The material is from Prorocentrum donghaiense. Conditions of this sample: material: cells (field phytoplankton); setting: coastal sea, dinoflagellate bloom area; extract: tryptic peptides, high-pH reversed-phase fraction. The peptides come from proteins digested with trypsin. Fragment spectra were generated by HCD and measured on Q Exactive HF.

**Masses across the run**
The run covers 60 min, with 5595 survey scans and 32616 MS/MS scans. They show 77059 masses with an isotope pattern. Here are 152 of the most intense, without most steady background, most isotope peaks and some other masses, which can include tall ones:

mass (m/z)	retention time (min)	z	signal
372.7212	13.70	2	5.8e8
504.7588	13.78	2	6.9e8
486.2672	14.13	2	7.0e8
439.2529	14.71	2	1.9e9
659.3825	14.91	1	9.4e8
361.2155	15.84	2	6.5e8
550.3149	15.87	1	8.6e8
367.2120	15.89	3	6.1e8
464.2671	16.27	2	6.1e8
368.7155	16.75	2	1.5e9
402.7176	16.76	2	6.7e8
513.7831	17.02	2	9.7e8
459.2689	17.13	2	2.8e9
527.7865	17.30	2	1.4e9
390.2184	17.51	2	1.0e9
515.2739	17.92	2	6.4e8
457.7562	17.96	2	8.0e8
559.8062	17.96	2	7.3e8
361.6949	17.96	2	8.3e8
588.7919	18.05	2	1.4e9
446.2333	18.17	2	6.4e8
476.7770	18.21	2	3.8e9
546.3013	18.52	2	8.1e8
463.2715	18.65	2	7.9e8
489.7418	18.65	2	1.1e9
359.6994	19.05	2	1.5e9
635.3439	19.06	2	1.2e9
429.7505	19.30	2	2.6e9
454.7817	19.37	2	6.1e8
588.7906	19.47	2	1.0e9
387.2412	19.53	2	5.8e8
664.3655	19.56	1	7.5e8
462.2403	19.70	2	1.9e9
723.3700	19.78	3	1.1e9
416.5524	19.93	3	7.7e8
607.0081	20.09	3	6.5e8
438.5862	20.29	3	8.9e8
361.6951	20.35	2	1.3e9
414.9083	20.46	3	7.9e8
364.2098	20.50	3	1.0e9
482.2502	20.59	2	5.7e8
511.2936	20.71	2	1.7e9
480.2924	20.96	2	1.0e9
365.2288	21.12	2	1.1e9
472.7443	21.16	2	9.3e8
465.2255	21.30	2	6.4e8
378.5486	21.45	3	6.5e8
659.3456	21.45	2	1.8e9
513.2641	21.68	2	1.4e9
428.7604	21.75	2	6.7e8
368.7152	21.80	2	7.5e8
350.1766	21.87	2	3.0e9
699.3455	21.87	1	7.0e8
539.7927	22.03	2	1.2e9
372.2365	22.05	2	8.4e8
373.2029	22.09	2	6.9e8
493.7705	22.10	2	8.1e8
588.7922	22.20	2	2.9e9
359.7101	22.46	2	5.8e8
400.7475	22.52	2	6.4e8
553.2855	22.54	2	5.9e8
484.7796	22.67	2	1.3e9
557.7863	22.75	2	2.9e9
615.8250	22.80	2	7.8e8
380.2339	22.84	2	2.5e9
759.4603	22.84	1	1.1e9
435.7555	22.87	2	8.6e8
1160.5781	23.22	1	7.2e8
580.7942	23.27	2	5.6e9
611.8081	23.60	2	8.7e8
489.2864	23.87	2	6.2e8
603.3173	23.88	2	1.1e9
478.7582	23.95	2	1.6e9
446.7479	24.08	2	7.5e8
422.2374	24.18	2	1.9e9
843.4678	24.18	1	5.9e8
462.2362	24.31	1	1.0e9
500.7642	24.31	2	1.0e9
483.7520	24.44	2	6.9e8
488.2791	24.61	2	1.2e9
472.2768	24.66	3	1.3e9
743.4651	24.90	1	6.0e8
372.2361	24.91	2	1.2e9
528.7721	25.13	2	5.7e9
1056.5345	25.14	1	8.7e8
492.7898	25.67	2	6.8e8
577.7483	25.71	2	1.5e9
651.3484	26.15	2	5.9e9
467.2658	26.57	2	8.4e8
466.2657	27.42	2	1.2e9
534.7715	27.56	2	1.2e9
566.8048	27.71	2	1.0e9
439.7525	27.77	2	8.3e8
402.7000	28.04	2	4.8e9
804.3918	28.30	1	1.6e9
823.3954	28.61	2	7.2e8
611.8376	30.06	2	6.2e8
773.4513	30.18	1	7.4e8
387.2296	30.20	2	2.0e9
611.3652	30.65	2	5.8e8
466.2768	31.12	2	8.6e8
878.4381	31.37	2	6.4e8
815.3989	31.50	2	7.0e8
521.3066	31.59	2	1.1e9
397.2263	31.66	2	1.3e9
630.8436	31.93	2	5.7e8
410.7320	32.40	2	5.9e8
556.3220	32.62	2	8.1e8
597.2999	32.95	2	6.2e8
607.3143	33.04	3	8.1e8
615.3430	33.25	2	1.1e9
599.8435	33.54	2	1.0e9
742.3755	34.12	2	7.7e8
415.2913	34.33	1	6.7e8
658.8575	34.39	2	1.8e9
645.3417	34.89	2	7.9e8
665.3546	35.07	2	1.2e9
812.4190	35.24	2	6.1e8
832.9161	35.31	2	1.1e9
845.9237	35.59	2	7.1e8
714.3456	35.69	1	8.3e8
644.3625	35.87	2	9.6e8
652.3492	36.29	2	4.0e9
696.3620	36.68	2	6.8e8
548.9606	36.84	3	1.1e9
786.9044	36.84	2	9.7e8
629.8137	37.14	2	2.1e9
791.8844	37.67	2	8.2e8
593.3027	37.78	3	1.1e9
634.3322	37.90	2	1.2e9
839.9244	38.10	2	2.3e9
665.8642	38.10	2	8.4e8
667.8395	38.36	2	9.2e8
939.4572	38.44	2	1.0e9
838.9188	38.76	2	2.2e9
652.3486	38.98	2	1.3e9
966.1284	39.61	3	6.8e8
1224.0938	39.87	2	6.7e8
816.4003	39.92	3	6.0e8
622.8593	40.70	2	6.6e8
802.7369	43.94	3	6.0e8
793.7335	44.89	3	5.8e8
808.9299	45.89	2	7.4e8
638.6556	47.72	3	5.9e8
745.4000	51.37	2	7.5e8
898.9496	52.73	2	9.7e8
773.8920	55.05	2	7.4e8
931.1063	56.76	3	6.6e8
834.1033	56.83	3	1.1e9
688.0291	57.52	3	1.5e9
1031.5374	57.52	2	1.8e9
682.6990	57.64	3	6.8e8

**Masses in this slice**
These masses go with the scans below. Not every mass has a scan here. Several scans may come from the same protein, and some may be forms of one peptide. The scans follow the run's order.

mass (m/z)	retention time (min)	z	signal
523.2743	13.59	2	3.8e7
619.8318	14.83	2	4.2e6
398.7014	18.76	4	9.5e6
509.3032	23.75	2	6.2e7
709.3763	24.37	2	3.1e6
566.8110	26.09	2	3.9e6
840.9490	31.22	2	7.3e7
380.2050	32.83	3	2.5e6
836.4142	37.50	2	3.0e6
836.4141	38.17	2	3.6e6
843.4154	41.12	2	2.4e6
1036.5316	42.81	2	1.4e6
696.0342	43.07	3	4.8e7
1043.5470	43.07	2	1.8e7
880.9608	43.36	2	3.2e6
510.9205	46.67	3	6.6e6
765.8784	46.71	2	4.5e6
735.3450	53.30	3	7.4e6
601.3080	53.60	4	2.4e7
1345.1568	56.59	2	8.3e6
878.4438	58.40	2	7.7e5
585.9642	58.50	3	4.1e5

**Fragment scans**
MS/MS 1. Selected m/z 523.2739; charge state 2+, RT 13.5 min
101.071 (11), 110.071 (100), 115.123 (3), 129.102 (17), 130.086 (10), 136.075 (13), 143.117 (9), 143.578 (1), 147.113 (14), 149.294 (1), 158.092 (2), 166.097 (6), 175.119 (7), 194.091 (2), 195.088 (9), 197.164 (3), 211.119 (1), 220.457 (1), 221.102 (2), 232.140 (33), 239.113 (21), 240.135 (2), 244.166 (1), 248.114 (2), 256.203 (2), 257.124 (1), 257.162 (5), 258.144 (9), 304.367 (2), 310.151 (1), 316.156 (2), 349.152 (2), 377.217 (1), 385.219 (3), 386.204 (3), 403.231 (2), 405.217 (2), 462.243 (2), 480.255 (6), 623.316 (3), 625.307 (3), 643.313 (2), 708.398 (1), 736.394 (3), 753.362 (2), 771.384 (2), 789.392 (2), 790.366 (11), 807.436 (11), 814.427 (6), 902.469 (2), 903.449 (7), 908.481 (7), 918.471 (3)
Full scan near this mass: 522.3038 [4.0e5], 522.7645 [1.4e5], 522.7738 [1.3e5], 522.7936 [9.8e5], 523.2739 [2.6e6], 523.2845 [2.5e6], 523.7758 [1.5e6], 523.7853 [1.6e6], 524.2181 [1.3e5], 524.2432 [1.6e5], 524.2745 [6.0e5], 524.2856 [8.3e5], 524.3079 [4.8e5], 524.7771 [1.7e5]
Assigned peaks: 147.113 -> y1; 403.231 -> y3; 623.316 -> y5; 736.394 -> y6; 807.436 -> y7; 908.481 -> y8; 239.113 -> b2; 310.151 -> b3; 480.255 -> b5; 643.313 -> b6; 771.384 -> b7; 129.102 -> y1-18; 130.086 -> y1-17; 257.162 -> y2-18; 258.144 -> y2-17; 385.219 -> y3-18; 386.204 -> y3-17; 221.102 -> b2-18; 405.217 -> b4-18; 462.243 -> b5-18; 625.307 -> b6-18; 753.362 -> b7-18; 211.119 -> a2; 257.124 -> int(QQ); 349.152 -> int(GYQ); 101.071 -> imm(Q); 110.071 -> imm(H); 136.075 -> imm(Y)
Candidate peptides:
- HTALGYQQK | confident, 99%

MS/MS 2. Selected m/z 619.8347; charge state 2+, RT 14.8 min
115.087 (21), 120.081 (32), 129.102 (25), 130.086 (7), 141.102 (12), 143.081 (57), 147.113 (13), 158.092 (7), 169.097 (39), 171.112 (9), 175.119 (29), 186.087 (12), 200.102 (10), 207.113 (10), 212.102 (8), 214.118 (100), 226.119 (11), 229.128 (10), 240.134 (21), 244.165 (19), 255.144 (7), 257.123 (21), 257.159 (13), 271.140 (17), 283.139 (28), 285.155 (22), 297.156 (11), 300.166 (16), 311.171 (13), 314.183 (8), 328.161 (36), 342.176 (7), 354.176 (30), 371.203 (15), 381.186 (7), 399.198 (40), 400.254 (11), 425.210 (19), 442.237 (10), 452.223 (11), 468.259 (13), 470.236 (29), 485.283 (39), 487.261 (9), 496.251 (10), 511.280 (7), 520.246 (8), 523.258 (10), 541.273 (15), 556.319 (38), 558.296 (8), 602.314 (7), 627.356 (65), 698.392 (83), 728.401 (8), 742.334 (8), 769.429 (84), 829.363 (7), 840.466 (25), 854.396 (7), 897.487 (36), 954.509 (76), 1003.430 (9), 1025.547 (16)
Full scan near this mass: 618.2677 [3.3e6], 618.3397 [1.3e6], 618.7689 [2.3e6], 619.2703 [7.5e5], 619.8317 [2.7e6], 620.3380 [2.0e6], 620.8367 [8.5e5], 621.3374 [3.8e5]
Assigned peaks: 175.119 -> y1; 485.283 -> y5; 556.319 -> y6; 627.356 -> y7; 314.183 -> y7^2; 698.392 -> y8; 769.429 -> y9; 840.466 -> y10; 200.102 -> b2; 257.123 -> b3; 328.161 -> b4; 399.198 -> b5; 470.236 -> b6; 541.273 -> b7; 158.092 -> y1-17; 255.144 -> y2-17; 468.259 -> y5-17; 381.186 -> b5-18; 452.223 -> b6-18; 523.258 -> b7-18; 229.128 -> a3; 300.166 -> a4; 371.203 -> a5; 442.237 -> a6; 115.087 -> int(AA-28); 141.102 -> int(AP-28); 143.081 -> int(AA); 169.097 -> int(AP); 214.118 -> int(AAA); 240.134 -> int(AAP); 271.140 -> int(AGAA); 285.155 -> int(AAAA); 311.171 -> int(AAAP)
Candidate peptides:
- QAGAAAAAAAAAAPR | confident, 99%

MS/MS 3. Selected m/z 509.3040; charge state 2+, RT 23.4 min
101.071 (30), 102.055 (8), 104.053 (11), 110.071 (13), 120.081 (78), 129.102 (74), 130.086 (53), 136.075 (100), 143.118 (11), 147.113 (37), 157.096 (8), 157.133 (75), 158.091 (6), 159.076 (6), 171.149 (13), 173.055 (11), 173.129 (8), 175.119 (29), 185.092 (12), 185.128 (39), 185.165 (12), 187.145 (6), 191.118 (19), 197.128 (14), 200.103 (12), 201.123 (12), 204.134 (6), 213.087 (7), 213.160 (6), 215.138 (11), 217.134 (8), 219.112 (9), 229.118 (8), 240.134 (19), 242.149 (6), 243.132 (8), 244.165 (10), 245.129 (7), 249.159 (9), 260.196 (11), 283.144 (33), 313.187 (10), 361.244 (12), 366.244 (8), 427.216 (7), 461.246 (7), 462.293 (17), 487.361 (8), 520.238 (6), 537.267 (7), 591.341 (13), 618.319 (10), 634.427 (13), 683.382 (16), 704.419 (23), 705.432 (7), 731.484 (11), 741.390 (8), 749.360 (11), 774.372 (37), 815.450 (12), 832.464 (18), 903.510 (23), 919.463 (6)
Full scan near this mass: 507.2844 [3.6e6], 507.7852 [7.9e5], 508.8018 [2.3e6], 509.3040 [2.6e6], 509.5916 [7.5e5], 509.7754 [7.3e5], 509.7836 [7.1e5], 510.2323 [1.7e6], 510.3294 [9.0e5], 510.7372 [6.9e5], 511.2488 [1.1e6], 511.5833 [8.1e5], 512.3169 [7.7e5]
Assigned peaks: 147.113 -> y1; 260.196 -> y2; 361.244 -> y3; 462.293 -> y4; 704.419 -> y6; 903.510 -> y8; 185.128 -> b2; 313.187 -> b3; 129.102 -> y1-18; 130.086 -> y1-17; 815.450 -> y7-17; 157.133 -> a2; 101.071 -> imm(Q); 102.055 -> imm(E)
Candidate peptides:
- IAQLETTIK via the M+1 peak | confident, 99%

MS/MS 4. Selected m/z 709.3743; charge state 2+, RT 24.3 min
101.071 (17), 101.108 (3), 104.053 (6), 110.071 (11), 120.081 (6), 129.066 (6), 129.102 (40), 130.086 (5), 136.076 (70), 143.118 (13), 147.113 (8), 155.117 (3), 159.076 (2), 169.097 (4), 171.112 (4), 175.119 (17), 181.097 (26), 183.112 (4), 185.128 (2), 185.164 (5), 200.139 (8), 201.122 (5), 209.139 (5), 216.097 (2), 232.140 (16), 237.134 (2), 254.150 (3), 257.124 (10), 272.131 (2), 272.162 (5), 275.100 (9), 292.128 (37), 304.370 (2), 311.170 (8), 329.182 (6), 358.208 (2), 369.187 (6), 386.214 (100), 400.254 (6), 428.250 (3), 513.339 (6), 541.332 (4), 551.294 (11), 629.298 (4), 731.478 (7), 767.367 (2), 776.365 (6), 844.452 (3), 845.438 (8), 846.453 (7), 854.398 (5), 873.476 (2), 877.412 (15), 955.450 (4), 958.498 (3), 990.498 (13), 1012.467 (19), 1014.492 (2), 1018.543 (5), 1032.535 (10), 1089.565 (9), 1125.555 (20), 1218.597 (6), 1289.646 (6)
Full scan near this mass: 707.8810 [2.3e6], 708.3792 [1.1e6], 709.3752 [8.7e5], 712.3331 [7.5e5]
Assigned peaks: 175.119 -> y1; 232.140 -> y2; 386.214 -> y4; 629.298 -> y6; 776.365 -> y7; 877.412 -> y8; 990.498 -> y9; 1089.565 -> y10; 1289.646 -> y12; 200.139 -> b2; 329.182 -> b3; 428.250 -> b4; 541.332 -> b5; 1032.535 -> b9; 272.131 -> y3-17; 369.187 -> y4-17; 183.112 -> b2-17; 311.170 -> b3-18; 101.108 -> a1; 400.254 -> a4; 513.339 -> a5; 101.071 -> imm(Q); 120.081 -> imm(F)
Candidate peptides:
- KAEVLTFQDPGGR | confident, 99%
Further peaks fit a co-eluting peptide: YQIGTSTDYVNR [z=2] - 292.128 -> b2; 551.294 -> y4; 767.367 -> y6; 854.398 -> y7; 955.450 -> y8; 1012.467 -> y9; 1125.555 -> y10

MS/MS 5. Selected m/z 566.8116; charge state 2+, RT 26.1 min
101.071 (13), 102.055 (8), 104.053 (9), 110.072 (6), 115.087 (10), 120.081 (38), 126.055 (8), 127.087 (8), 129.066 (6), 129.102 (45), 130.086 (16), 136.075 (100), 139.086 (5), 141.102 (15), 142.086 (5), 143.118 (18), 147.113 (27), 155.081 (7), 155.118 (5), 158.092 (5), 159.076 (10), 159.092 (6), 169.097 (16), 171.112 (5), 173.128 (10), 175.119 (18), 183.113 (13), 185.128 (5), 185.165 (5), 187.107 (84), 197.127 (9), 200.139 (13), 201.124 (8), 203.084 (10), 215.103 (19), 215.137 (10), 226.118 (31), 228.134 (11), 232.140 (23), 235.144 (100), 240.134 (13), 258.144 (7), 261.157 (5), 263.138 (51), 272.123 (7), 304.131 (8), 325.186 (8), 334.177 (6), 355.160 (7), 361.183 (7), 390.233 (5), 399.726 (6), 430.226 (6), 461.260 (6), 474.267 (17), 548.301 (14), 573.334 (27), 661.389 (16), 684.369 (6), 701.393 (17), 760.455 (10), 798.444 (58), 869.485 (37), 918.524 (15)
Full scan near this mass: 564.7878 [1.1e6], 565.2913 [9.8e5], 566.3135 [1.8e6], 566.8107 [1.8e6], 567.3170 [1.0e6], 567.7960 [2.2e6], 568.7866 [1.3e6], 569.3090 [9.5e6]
Assigned peaks: 147.113 -> y1; 390.233 -> y4; 548.301 -> y6; 661.389 -> y7; 760.455 -> y8; 918.524 -> y10; 215.103 -> b2; 272.123 -> b3; 129.102 -> y1-18; 130.086 -> y1-17; 200.139 -> y2-18; 201.124 -> y2-17; 355.160 -> b4-18; 187.107 -> a2; 240.134 -> int(VGT-18); 258.144 -> int(VGT)
Candidate peptides:
- DVGTVISATAAK | probable, 95%

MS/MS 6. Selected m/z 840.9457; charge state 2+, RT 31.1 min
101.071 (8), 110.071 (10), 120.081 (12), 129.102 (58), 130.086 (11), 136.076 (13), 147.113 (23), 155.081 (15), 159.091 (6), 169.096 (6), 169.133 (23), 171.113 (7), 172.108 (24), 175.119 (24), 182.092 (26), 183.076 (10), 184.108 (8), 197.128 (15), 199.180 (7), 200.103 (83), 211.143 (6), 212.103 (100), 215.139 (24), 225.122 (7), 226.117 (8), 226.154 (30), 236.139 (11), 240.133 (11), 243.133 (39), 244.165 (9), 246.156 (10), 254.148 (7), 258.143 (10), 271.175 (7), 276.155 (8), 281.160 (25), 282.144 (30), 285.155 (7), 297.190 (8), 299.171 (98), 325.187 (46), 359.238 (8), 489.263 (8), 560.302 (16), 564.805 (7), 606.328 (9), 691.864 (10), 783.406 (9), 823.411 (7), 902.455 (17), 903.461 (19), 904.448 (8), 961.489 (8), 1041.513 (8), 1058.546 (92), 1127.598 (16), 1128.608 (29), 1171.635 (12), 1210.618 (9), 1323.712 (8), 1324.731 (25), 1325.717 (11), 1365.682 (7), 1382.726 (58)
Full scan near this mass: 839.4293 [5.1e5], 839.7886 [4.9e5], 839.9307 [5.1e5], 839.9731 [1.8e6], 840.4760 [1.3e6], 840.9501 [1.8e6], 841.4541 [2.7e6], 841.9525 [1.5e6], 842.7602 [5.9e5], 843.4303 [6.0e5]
Assigned peaks: 147.113 -> y1; 276.155 -> y2; 489.263 -> y4; 560.302 -> y5; 961.489 -> y9; 1058.546 -> y10; 1171.635 -> y11; 1382.726 -> y13; 691.864 -> y13^2; 200.103 -> b2; 299.171 -> b3; 129.102 -> y1-18; 130.086 -> y1-17; 258.143 -> y2-18; 1041.513 -> y10-17; 182.092 -> b2-18; 183.076 -> b2-17; 281.160 -> b3-18; 282.144 -> b3-17; 606.328 -> b6-17; 903.461 -> b9-18; 904.448 -> b9-17; 101.071 -> a1; 172.108 -> a2; 271.175 -> a3; 169.133 -> int(VP-28); 171.113 -> int(AV); 184.108 -> int(PN-28); 197.128 -> int(VP); 211.143 -> int(LP); 212.103 -> int(PN); 285.155 -> int(ANV); 325.187 -> int(PNL)
Candidate peptides:
- QAVPNLPNSSIANVEK | likely, 75%

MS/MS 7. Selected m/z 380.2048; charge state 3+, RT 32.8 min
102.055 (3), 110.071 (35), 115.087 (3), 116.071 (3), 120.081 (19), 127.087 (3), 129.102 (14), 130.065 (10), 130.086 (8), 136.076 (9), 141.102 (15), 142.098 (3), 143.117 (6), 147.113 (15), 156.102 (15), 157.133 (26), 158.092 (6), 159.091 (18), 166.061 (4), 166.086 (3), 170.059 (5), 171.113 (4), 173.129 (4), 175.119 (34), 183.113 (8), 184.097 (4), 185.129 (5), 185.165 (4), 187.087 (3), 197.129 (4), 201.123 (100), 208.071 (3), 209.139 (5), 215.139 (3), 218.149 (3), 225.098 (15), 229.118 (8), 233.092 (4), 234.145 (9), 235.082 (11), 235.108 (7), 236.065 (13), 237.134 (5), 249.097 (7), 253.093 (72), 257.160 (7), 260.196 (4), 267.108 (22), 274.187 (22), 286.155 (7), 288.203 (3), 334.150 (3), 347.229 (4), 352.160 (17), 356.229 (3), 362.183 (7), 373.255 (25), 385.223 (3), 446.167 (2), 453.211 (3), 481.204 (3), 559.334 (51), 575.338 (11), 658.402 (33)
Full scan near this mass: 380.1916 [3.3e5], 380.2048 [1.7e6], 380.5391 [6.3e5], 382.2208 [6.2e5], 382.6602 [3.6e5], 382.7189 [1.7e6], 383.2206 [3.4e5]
Assigned peaks: 175.119 -> y1; 274.187 -> y2; 373.255 -> y3; 559.334 -> y4; 658.402 -> y5; 229.118 -> b2; 481.204 -> b4; 158.092 -> y1-17; 257.160 -> y2-17; 356.229 -> y3-17; 201.123 -> a2; 453.211 -> a4; 209.139 -> int(HV-28); 225.098 -> int(DH-28); 237.134 -> int(HV); 253.093 -> int(DH); 286.155 -> int(VW); 352.160 -> int(DHV); 385.223 -> int(VWV); 110.071 -> imm(H); 159.091 -> imm(W)
Candidate peptides:
- DIDHVWVVR | confident, 99%

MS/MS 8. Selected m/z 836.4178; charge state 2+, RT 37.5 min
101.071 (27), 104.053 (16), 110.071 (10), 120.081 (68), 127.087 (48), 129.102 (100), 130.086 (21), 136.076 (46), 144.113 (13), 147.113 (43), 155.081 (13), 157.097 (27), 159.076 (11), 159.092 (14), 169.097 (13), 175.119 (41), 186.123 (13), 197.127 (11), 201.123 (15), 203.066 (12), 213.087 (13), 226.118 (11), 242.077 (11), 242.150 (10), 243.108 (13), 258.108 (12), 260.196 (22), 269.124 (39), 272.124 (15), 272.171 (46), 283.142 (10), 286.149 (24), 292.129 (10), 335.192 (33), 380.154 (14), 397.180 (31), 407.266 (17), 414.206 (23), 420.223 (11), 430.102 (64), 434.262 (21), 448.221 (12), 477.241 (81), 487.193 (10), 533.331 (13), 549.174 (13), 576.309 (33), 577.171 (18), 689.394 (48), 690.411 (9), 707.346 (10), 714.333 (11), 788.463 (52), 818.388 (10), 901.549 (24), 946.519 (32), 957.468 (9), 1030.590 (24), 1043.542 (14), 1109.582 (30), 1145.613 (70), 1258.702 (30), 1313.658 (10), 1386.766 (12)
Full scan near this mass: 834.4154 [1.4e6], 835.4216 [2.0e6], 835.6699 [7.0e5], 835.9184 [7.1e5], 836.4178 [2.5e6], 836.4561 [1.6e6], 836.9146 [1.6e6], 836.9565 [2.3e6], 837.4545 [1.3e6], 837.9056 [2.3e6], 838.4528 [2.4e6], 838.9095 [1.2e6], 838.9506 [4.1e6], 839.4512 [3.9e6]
Assigned peaks: 147.113 -> y1; 335.192 -> y3; 434.262 -> y4; 533.331 -> y5; 946.519 -> y9; 1109.582 -> y10; 1313.658 -> y12; 157.097 -> b2; 272.124 -> b3; 130.086 -> y1-17; 129.102 -> a2; 292.129 -> int(SGF); 448.221 -> int(YGNL); 120.081 -> imm(F); 136.076 -> imm(Y)
Candidate peptides:
- GVDSGFYGNLEVVSTK | confident, 99%

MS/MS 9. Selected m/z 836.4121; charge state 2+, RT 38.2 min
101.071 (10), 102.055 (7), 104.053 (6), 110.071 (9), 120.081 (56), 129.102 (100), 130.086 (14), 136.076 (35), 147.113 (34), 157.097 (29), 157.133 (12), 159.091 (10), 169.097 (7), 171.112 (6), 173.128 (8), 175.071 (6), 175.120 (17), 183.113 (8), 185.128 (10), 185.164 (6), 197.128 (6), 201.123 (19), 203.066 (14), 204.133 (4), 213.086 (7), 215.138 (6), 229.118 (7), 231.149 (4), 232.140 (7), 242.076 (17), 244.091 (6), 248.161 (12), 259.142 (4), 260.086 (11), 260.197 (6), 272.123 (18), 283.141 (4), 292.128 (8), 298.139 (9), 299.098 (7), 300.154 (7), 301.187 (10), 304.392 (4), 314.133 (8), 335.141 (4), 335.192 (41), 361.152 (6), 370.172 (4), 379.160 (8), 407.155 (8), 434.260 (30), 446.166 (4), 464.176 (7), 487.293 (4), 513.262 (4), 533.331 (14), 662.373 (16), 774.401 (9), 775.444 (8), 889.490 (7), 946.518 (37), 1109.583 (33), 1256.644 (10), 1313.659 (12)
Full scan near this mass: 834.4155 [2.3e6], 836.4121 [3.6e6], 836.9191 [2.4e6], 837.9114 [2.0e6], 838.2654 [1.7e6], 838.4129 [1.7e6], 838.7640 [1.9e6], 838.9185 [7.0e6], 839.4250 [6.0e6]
The same precursor as scan 8. Shared peaks include scan 8's b3, y1, y3, y4, y5, y9, y10 and y12.
Assigned peaks: 147.113 -> y1; 248.161 -> y2; 335.192 -> y3; 434.260 -> y4; 533.331 -> y5; 662.373 -> y6; 775.444 -> y7; 889.490 -> y8; 946.518 -> y9; 1109.583 -> y10; 1256.644 -> y11; 1313.659 -> y12; 157.097 -> b2; 272.123 -> b3; 130.086 -> y1-17; 129.102 -> a2; 175.071 -> int(DS-28); 201.123 -> int(EV-28); 203.066 -> int(DS); 229.118 -> int(EV); 242.076 -> int(DSG-18); 260.086 -> int(DSG); 292.128 -> int(SGF); 407.155 -> int(DSGF); 102.055 -> imm(E); 120.081 -> imm(F); 136.076 -> imm(Y)
Candidate peptides:
- GVDSGFYGNLEVVSTK | confident, 99%

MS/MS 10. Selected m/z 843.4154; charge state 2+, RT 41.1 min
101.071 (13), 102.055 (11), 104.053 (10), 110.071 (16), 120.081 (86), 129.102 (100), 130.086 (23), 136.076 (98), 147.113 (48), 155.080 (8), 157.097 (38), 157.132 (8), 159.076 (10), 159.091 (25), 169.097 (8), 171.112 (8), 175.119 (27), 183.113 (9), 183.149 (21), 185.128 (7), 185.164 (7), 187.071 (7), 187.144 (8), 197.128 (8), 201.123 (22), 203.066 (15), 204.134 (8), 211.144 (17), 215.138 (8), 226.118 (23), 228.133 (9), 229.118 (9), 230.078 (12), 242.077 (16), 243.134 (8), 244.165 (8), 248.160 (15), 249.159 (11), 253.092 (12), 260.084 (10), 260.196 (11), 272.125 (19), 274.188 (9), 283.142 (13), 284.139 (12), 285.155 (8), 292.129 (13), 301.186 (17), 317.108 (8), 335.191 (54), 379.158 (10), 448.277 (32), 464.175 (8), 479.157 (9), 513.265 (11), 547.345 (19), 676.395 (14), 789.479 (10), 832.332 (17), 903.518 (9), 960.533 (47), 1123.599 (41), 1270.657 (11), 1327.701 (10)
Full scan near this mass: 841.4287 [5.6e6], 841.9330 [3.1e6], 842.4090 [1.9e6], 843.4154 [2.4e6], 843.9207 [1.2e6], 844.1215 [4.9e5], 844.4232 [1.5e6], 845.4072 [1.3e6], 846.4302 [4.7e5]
Assigned peaks: none made
Candidate peptides: no confident match

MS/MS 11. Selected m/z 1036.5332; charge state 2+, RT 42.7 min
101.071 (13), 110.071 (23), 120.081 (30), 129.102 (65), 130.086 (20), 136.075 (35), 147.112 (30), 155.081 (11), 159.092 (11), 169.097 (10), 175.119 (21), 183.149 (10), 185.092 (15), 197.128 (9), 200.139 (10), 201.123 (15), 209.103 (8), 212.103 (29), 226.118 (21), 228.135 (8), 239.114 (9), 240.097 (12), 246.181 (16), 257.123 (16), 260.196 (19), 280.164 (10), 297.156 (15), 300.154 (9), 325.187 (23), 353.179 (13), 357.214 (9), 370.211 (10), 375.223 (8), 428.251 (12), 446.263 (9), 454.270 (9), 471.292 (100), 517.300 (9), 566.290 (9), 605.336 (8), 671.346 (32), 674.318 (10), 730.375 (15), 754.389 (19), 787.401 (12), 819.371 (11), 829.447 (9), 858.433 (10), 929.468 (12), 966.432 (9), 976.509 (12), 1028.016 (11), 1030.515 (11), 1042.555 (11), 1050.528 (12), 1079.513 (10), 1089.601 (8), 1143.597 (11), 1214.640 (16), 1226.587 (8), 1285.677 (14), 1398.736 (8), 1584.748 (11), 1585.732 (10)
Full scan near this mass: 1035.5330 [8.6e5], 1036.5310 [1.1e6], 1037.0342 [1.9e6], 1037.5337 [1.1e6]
Assigned peaks: 147.112 -> y1; 246.181 -> y2; 375.223 -> y3; 446.263 -> y4; 517.300 -> y5; 1030.515 -> y9; 1143.597 -> y10; 1214.640 -> y11; 1285.677 -> y12; 200.139 -> b2; 428.251 -> b4; 674.318 -> b6; 787.401 -> b7; 858.433 -> b8; 929.468 -> b9; 1042.555 -> b10; 129.102 -> y1-18; 130.086 -> y1-17; 357.214 -> y3-18; 1028.016 -> prec-17^2; 300.154 -> int(AID); 101.071 -> imm(Q)
Candidate peptides:
- KAIDDMLAALQEQQAAEVK | confident, 99%

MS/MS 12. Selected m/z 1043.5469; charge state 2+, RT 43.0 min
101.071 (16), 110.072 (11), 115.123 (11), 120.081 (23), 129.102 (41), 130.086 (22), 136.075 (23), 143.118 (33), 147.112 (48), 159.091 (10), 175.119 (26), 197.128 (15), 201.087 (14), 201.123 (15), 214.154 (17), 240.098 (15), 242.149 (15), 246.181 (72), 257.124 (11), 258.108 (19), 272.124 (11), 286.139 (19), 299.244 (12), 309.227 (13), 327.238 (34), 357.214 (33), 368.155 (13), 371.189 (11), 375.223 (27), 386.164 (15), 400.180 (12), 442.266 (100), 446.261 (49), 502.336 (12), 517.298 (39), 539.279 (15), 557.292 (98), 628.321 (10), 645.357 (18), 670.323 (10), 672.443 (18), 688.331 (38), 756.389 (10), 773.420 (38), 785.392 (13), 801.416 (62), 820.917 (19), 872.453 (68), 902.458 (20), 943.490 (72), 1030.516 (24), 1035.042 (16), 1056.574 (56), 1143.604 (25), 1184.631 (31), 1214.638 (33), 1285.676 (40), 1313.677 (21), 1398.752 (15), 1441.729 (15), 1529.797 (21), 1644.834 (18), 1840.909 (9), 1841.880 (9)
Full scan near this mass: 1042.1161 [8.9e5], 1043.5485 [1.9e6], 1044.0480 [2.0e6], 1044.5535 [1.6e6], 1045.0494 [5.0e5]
Relative to scan 11, the neutral mass is about 14.03 Da heavier. Shared peaks include that scan's y2, y3, y4, y5, y9, y10, y11 and y12. Moved by the same mass: scan 11's b6 to 688.331, b7 to 801.416, b8 to 872.453, b9 to 943.490, b10 to 1056.574.
Assigned peaks: 147.112 -> y1; 246.181 -> y2; 375.223 -> y3; 446.261 -> y4; 517.298 -> y5; 645.357 -> y6; 773.420 -> y7; 902.458 -> y8; 1030.516 -> y9; 1143.604 -> y10; 1214.638 -> y11; 1285.676 -> y12; 1398.752 -> y13; 1529.797 -> y14; 1644.834 -> y15; 214.154 -> b2; 327.238 -> b3; 442.266 -> b4; 557.292 -> b5; 688.331 -> b6; 801.416 -> b7; 872.453 -> b8; 943.490 -> b9; 1056.574 -> b10; 1184.631 -> b11; 1313.677 -> b12; 1441.729 -> b13; 785.392 -> b14^2; 820.917 -> b15^2; 1840.909 -> b17; 129.102 -> y1-18; 130.086 -> y1-17; 357.214 -> y3-18; 756.389 -> y7-17; 197.128 -> b2-17; 309.227 -> b3-18; 539.279 -> b5-18; 670.323 -> b6-18; 115.123 -> a1; 299.244 -> a3; 201.087 -> int(AE); 240.098 -> int(QE-18); 242.149 -> int(LQ); 257.124 -> int(QQ); 258.108 -> int(QE); 272.124 -> int(AAE); 368.155 -> int(QEQ-18); 371.189 -> int(LQE); 386.164 -> int(QEQ); 400.180 -> int(QAAE); 101.071 -> imm(Q)
Candidate peptides:
- K[Methyl]AIDDMLAALQEQQAAEVK | probable, 85%

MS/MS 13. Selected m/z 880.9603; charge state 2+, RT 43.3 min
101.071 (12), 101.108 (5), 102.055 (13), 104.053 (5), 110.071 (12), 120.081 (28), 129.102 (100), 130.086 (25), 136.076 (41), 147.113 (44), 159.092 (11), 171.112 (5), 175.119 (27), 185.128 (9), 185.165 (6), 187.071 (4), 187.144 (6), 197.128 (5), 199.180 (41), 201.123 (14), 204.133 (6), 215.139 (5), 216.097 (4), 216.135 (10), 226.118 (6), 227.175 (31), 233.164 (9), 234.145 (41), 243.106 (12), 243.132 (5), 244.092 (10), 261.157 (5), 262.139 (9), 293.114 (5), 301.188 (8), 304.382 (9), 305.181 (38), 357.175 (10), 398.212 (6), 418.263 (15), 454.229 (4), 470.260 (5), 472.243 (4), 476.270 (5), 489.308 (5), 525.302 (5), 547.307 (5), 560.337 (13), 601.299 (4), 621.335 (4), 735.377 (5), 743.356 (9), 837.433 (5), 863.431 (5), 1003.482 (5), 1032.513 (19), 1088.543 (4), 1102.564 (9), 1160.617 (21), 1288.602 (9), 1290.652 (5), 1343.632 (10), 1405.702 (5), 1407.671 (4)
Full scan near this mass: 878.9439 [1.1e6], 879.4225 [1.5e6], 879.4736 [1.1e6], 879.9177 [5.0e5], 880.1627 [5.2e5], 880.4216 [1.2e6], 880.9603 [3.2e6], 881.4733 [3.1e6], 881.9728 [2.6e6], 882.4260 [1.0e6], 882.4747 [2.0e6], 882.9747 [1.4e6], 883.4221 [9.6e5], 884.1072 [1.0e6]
Assigned peaks: none made
Candidate peptides: no reliable match

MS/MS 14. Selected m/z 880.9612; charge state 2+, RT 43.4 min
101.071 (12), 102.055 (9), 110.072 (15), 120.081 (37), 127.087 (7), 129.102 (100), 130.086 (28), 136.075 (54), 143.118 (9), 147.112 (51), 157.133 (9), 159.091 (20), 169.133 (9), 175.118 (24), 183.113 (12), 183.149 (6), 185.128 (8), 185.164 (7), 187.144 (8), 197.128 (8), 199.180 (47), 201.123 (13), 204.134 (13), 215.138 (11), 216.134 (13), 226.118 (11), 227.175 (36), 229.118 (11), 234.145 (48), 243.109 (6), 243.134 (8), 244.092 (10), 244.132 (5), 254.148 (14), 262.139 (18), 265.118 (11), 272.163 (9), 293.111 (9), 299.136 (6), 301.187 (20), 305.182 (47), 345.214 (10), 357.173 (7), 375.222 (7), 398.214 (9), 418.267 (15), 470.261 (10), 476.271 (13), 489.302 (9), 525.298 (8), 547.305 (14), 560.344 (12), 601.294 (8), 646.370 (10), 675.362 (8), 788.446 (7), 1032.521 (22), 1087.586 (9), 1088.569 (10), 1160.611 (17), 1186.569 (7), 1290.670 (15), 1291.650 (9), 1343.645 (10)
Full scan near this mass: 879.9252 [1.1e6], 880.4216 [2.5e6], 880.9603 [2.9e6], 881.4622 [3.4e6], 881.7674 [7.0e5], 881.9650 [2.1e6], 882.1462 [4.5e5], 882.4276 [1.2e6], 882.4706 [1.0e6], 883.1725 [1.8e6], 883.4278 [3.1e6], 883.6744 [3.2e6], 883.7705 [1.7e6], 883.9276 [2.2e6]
Assigned peaks: none made
Candidate peptides: unknown

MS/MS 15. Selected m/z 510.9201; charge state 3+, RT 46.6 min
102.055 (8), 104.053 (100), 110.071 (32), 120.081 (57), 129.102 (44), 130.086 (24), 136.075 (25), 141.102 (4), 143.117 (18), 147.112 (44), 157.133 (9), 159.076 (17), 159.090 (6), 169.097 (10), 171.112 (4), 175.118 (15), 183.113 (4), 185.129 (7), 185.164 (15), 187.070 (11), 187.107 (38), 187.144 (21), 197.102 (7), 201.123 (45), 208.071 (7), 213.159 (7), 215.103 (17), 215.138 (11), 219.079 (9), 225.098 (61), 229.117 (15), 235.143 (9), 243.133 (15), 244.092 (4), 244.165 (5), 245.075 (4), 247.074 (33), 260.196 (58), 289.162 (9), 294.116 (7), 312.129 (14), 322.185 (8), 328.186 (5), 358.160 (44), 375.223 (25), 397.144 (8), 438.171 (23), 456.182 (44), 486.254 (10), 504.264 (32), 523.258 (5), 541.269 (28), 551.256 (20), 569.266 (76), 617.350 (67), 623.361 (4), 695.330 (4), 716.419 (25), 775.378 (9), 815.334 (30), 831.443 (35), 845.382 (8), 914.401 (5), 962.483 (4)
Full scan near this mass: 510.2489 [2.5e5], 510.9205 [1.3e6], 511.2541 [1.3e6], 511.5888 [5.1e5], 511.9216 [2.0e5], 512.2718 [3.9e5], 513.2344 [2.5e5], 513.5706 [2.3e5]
Assigned peaks: 147.112 -> y1; 260.196 -> y2; 375.223 -> y3; 504.264 -> y4; 617.350 -> y5; 716.419 -> y6; 831.443 -> y7; 962.483 -> y8; 225.098 -> b2; 312.129 -> b3; 456.182 -> b5; 569.266 -> b6; 815.334 -> b8; 914.401 -> b9; 129.102 -> y1-18; 130.086 -> y1-17; 486.254 -> y4-18; 294.116 -> b3-18; 438.171 -> b5-18; 551.256 -> b6-18; 197.102 -> a2; 541.269 -> a6; 143.117 -> int(GI-28); 171.112 -> int(GI); 185.164 -> int(VL-28); 187.107 -> int(DV-28); 201.123 -> int(DL-28); 213.159 -> int(VL); 215.103 -> int(DV); 215.138 -> int(LE-28); 219.079 -> int(MD-28); 229.117 -> int(DL); 243.133 -> int(LE); 245.075 -> int(ED); 247.074 -> int(MD); 328.186 -> int(DVL); 358.160 -> int(LED); 102.055 -> imm(E); 104.053 -> imm(M); 110.071 -> imm(H)
Candidate peptides:
- SHSSGIMDVLEDLK | confident, 99%

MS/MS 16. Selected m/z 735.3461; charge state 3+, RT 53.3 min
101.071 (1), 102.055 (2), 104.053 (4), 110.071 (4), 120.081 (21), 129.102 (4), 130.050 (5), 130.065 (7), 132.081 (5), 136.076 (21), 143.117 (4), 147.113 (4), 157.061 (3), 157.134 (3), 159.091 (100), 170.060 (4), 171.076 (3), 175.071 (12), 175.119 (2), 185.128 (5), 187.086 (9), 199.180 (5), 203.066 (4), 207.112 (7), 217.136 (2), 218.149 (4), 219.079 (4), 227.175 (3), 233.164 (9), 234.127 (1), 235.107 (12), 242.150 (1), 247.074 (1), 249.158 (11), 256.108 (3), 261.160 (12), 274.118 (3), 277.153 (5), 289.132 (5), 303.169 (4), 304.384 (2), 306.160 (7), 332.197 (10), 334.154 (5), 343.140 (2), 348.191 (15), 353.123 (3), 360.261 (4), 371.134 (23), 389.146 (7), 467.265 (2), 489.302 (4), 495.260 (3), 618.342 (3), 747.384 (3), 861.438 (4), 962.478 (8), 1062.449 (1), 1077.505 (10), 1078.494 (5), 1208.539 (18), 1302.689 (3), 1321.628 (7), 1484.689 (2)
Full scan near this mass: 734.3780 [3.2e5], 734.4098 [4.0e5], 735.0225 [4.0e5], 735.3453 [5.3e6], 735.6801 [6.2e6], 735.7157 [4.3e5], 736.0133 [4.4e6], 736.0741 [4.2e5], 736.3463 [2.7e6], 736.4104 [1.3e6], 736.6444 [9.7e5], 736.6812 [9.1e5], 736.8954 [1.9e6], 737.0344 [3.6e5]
Assigned peaks: none made
Candidate peptides: unknown

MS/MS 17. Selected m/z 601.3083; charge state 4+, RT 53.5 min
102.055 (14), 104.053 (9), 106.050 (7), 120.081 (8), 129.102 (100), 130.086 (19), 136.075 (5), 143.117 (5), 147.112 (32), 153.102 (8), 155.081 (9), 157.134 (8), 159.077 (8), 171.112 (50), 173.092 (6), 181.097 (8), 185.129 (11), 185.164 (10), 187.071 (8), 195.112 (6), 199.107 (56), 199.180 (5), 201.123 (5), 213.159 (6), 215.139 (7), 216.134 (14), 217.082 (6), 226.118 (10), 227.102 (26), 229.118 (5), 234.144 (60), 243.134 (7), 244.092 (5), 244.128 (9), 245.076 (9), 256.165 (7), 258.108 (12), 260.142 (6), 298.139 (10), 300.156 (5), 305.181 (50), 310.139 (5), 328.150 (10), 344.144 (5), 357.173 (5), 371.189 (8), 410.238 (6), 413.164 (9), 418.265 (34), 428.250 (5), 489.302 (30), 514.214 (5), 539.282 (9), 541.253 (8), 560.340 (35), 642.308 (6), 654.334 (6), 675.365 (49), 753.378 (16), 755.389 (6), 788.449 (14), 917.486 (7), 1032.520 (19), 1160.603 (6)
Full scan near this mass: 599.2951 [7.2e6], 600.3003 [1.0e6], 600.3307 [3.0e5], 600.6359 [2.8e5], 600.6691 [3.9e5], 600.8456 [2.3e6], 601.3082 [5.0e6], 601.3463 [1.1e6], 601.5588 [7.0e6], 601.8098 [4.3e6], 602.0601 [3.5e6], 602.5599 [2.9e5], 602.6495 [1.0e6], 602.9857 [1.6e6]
Assigned peaks: none made
Candidate peptides: none found

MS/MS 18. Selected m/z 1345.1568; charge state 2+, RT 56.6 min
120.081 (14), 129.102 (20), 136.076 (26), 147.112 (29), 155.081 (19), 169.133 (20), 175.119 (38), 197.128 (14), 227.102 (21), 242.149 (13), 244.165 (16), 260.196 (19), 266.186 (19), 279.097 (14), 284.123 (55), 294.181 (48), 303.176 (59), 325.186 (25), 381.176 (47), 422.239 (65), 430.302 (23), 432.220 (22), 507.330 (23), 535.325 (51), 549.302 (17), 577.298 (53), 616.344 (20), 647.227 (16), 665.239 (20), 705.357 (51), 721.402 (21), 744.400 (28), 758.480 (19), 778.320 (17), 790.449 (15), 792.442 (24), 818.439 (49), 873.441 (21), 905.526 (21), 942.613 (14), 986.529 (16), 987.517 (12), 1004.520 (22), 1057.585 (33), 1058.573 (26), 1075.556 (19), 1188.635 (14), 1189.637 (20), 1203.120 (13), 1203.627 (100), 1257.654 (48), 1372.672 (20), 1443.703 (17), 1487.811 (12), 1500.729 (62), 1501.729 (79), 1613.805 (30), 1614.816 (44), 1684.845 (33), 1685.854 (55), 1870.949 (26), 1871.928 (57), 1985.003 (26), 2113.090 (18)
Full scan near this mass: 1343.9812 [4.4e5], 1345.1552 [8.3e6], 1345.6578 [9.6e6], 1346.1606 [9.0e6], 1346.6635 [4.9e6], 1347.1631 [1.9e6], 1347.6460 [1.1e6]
Assigned peaks: 147.112 -> y1; 260.196 -> y2; 430.302 -> y4; 758.480 -> y8; 942.613 -> y10; 1487.811 -> y15; 129.102 -> y1-18; 665.239 -> b6-18; 778.320 -> b7-18; 136.076 -> imm(Y)
Candidate peptides:
- SDYDTTLQDYSESLD[Methyl]ALSGAIAVLK | unlikely, 25%
- SDYDTTLQDYSE[Methyl]SLDALSGAIAVLK | unlikely, 10%
Same sequence; the site is what is uncertain.

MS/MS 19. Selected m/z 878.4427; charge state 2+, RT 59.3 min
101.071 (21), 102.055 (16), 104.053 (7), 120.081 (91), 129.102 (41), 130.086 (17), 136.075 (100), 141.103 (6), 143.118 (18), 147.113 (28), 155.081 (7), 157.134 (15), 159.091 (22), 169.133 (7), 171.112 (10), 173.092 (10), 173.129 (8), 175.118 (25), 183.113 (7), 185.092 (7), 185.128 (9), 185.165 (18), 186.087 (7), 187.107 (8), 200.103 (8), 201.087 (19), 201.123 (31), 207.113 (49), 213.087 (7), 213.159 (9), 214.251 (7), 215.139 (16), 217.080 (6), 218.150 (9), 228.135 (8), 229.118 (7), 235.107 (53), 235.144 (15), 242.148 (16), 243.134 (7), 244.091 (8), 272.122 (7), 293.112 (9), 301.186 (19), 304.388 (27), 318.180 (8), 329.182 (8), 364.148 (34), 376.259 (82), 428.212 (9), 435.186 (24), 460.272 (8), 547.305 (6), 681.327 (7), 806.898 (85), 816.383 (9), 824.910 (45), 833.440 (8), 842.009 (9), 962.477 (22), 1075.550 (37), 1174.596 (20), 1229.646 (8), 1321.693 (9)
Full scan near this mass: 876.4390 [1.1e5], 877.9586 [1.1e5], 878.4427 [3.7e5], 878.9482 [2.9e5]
Assigned peaks: 147.113 -> y1; 218.150 -> y2; 460.272 -> y4; 547.305 -> y5; 833.440 -> y8; 962.477 -> y9; 1075.550 -> y10; 1321.693 -> y12; 235.107 -> b2; 364.148 -> b3; 435.186 -> b4; 681.327 -> b6; 129.102 -> y1-18; 130.086 -> y1-17; 201.123 -> y2-17; 329.182 -> y3-18; 207.113 -> a2; 173.092 -> int(EA-28); 185.165 -> int(VI-28); 186.087 -> int(NA); 201.087 -> int(EA); 213.159 -> int(VI); 215.139 -> int(IE-28); 243.134 -> int(IE); 293.112 -> int(YE); 318.180 -> int(AFV); 102.055 -> imm(E); 120.081 -> imm(F); 136.075 -> imm(Y)
Candidate peptides:
- AYEAFVIETNASIEAK | confident, 99%

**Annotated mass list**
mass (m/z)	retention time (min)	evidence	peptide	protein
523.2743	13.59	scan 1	HTALGYQQK	Uncharacterized protein (A0ABN9T2K6)
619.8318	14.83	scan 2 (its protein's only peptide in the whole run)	QAGAAAAAAAAAAPR	Uncharacterized protein (A0ABN9T748) (rests on one peptide)
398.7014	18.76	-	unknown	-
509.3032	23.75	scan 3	IAQLETTIK via the M+1 peak	a variant or close relative of Uncharacterized protein (A0ABN9PD86)
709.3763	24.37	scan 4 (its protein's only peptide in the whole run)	KAEVLTFQDPGGR	Protein transport protein sec31 (A0ABN9QI38) (rests on one peptide)
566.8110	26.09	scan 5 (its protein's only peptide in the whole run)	DVGTVISATAAK	Methionine aminopeptidase (A0ABN9WNH3) (rests on one peptide)
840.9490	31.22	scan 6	QAVPNLPNSSIANVEK (uncertain)	-
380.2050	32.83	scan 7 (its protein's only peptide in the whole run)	DIDHVWVVR	GST N-terminal domain-containing protein (A0ABN9VXN7) (rests on one peptide)
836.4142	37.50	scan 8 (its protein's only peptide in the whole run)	GVDSGFYGNLEVVSTK	Nucleotide-diphospho-sugar transferase domain-containing protein (A0ABN9TX37) (rests on one peptide)
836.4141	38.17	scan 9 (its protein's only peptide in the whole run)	GVDSGFYGNLEVVSTK	Nucleotide-diphospho-sugar transferase domain-containing protein (A0ABN9TX37) (rests on one peptide)
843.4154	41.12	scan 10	unknown	-
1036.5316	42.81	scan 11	KAIDDMLAALQEQQAAEVK	Uncharacterized protein (A0ABN9PD86)
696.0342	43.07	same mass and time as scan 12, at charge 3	K[Methyl]AIDDMLAALQEQQAAEVK	Uncharacterized protein (A0ABN9PD86)
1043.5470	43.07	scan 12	K[Methyl]AIDDMLAALQEQQAAEVK	Uncharacterized protein (A0ABN9PD86)
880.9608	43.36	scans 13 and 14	unknown	-
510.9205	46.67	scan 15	SHSSGIMDVLEDLK	Uncharacterized protein (A0ABN9RAF6)
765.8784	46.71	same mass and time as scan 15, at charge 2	SHSSGIMDVLEDLK	Uncharacterized protein (A0ABN9RAF6)
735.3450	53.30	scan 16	unknown	-
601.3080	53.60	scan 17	unknown	-
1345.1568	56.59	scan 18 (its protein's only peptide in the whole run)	SDYDTTLQDYSESLD[Methyl]ALSGAIAVLK (only a guess)	Uncharacterized protein (A0ABN9RB60), if the peptide is right (rests on one peptide)
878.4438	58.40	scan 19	AYEAFVIETNASIEAK	Uncharacterized protein (A0ABN9PD86)
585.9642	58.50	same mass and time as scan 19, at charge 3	AYEAFVIETNASIEAK	Uncharacterized protein (A0ABN9PD86)

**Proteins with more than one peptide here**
- Scans 3, 11, 12 and 19: 3 peptides of Uncharacterized protein (PCOR1329_LOCUS1608, A0ABN9PD86, Prorocentrum cordatum) or of its close relatives.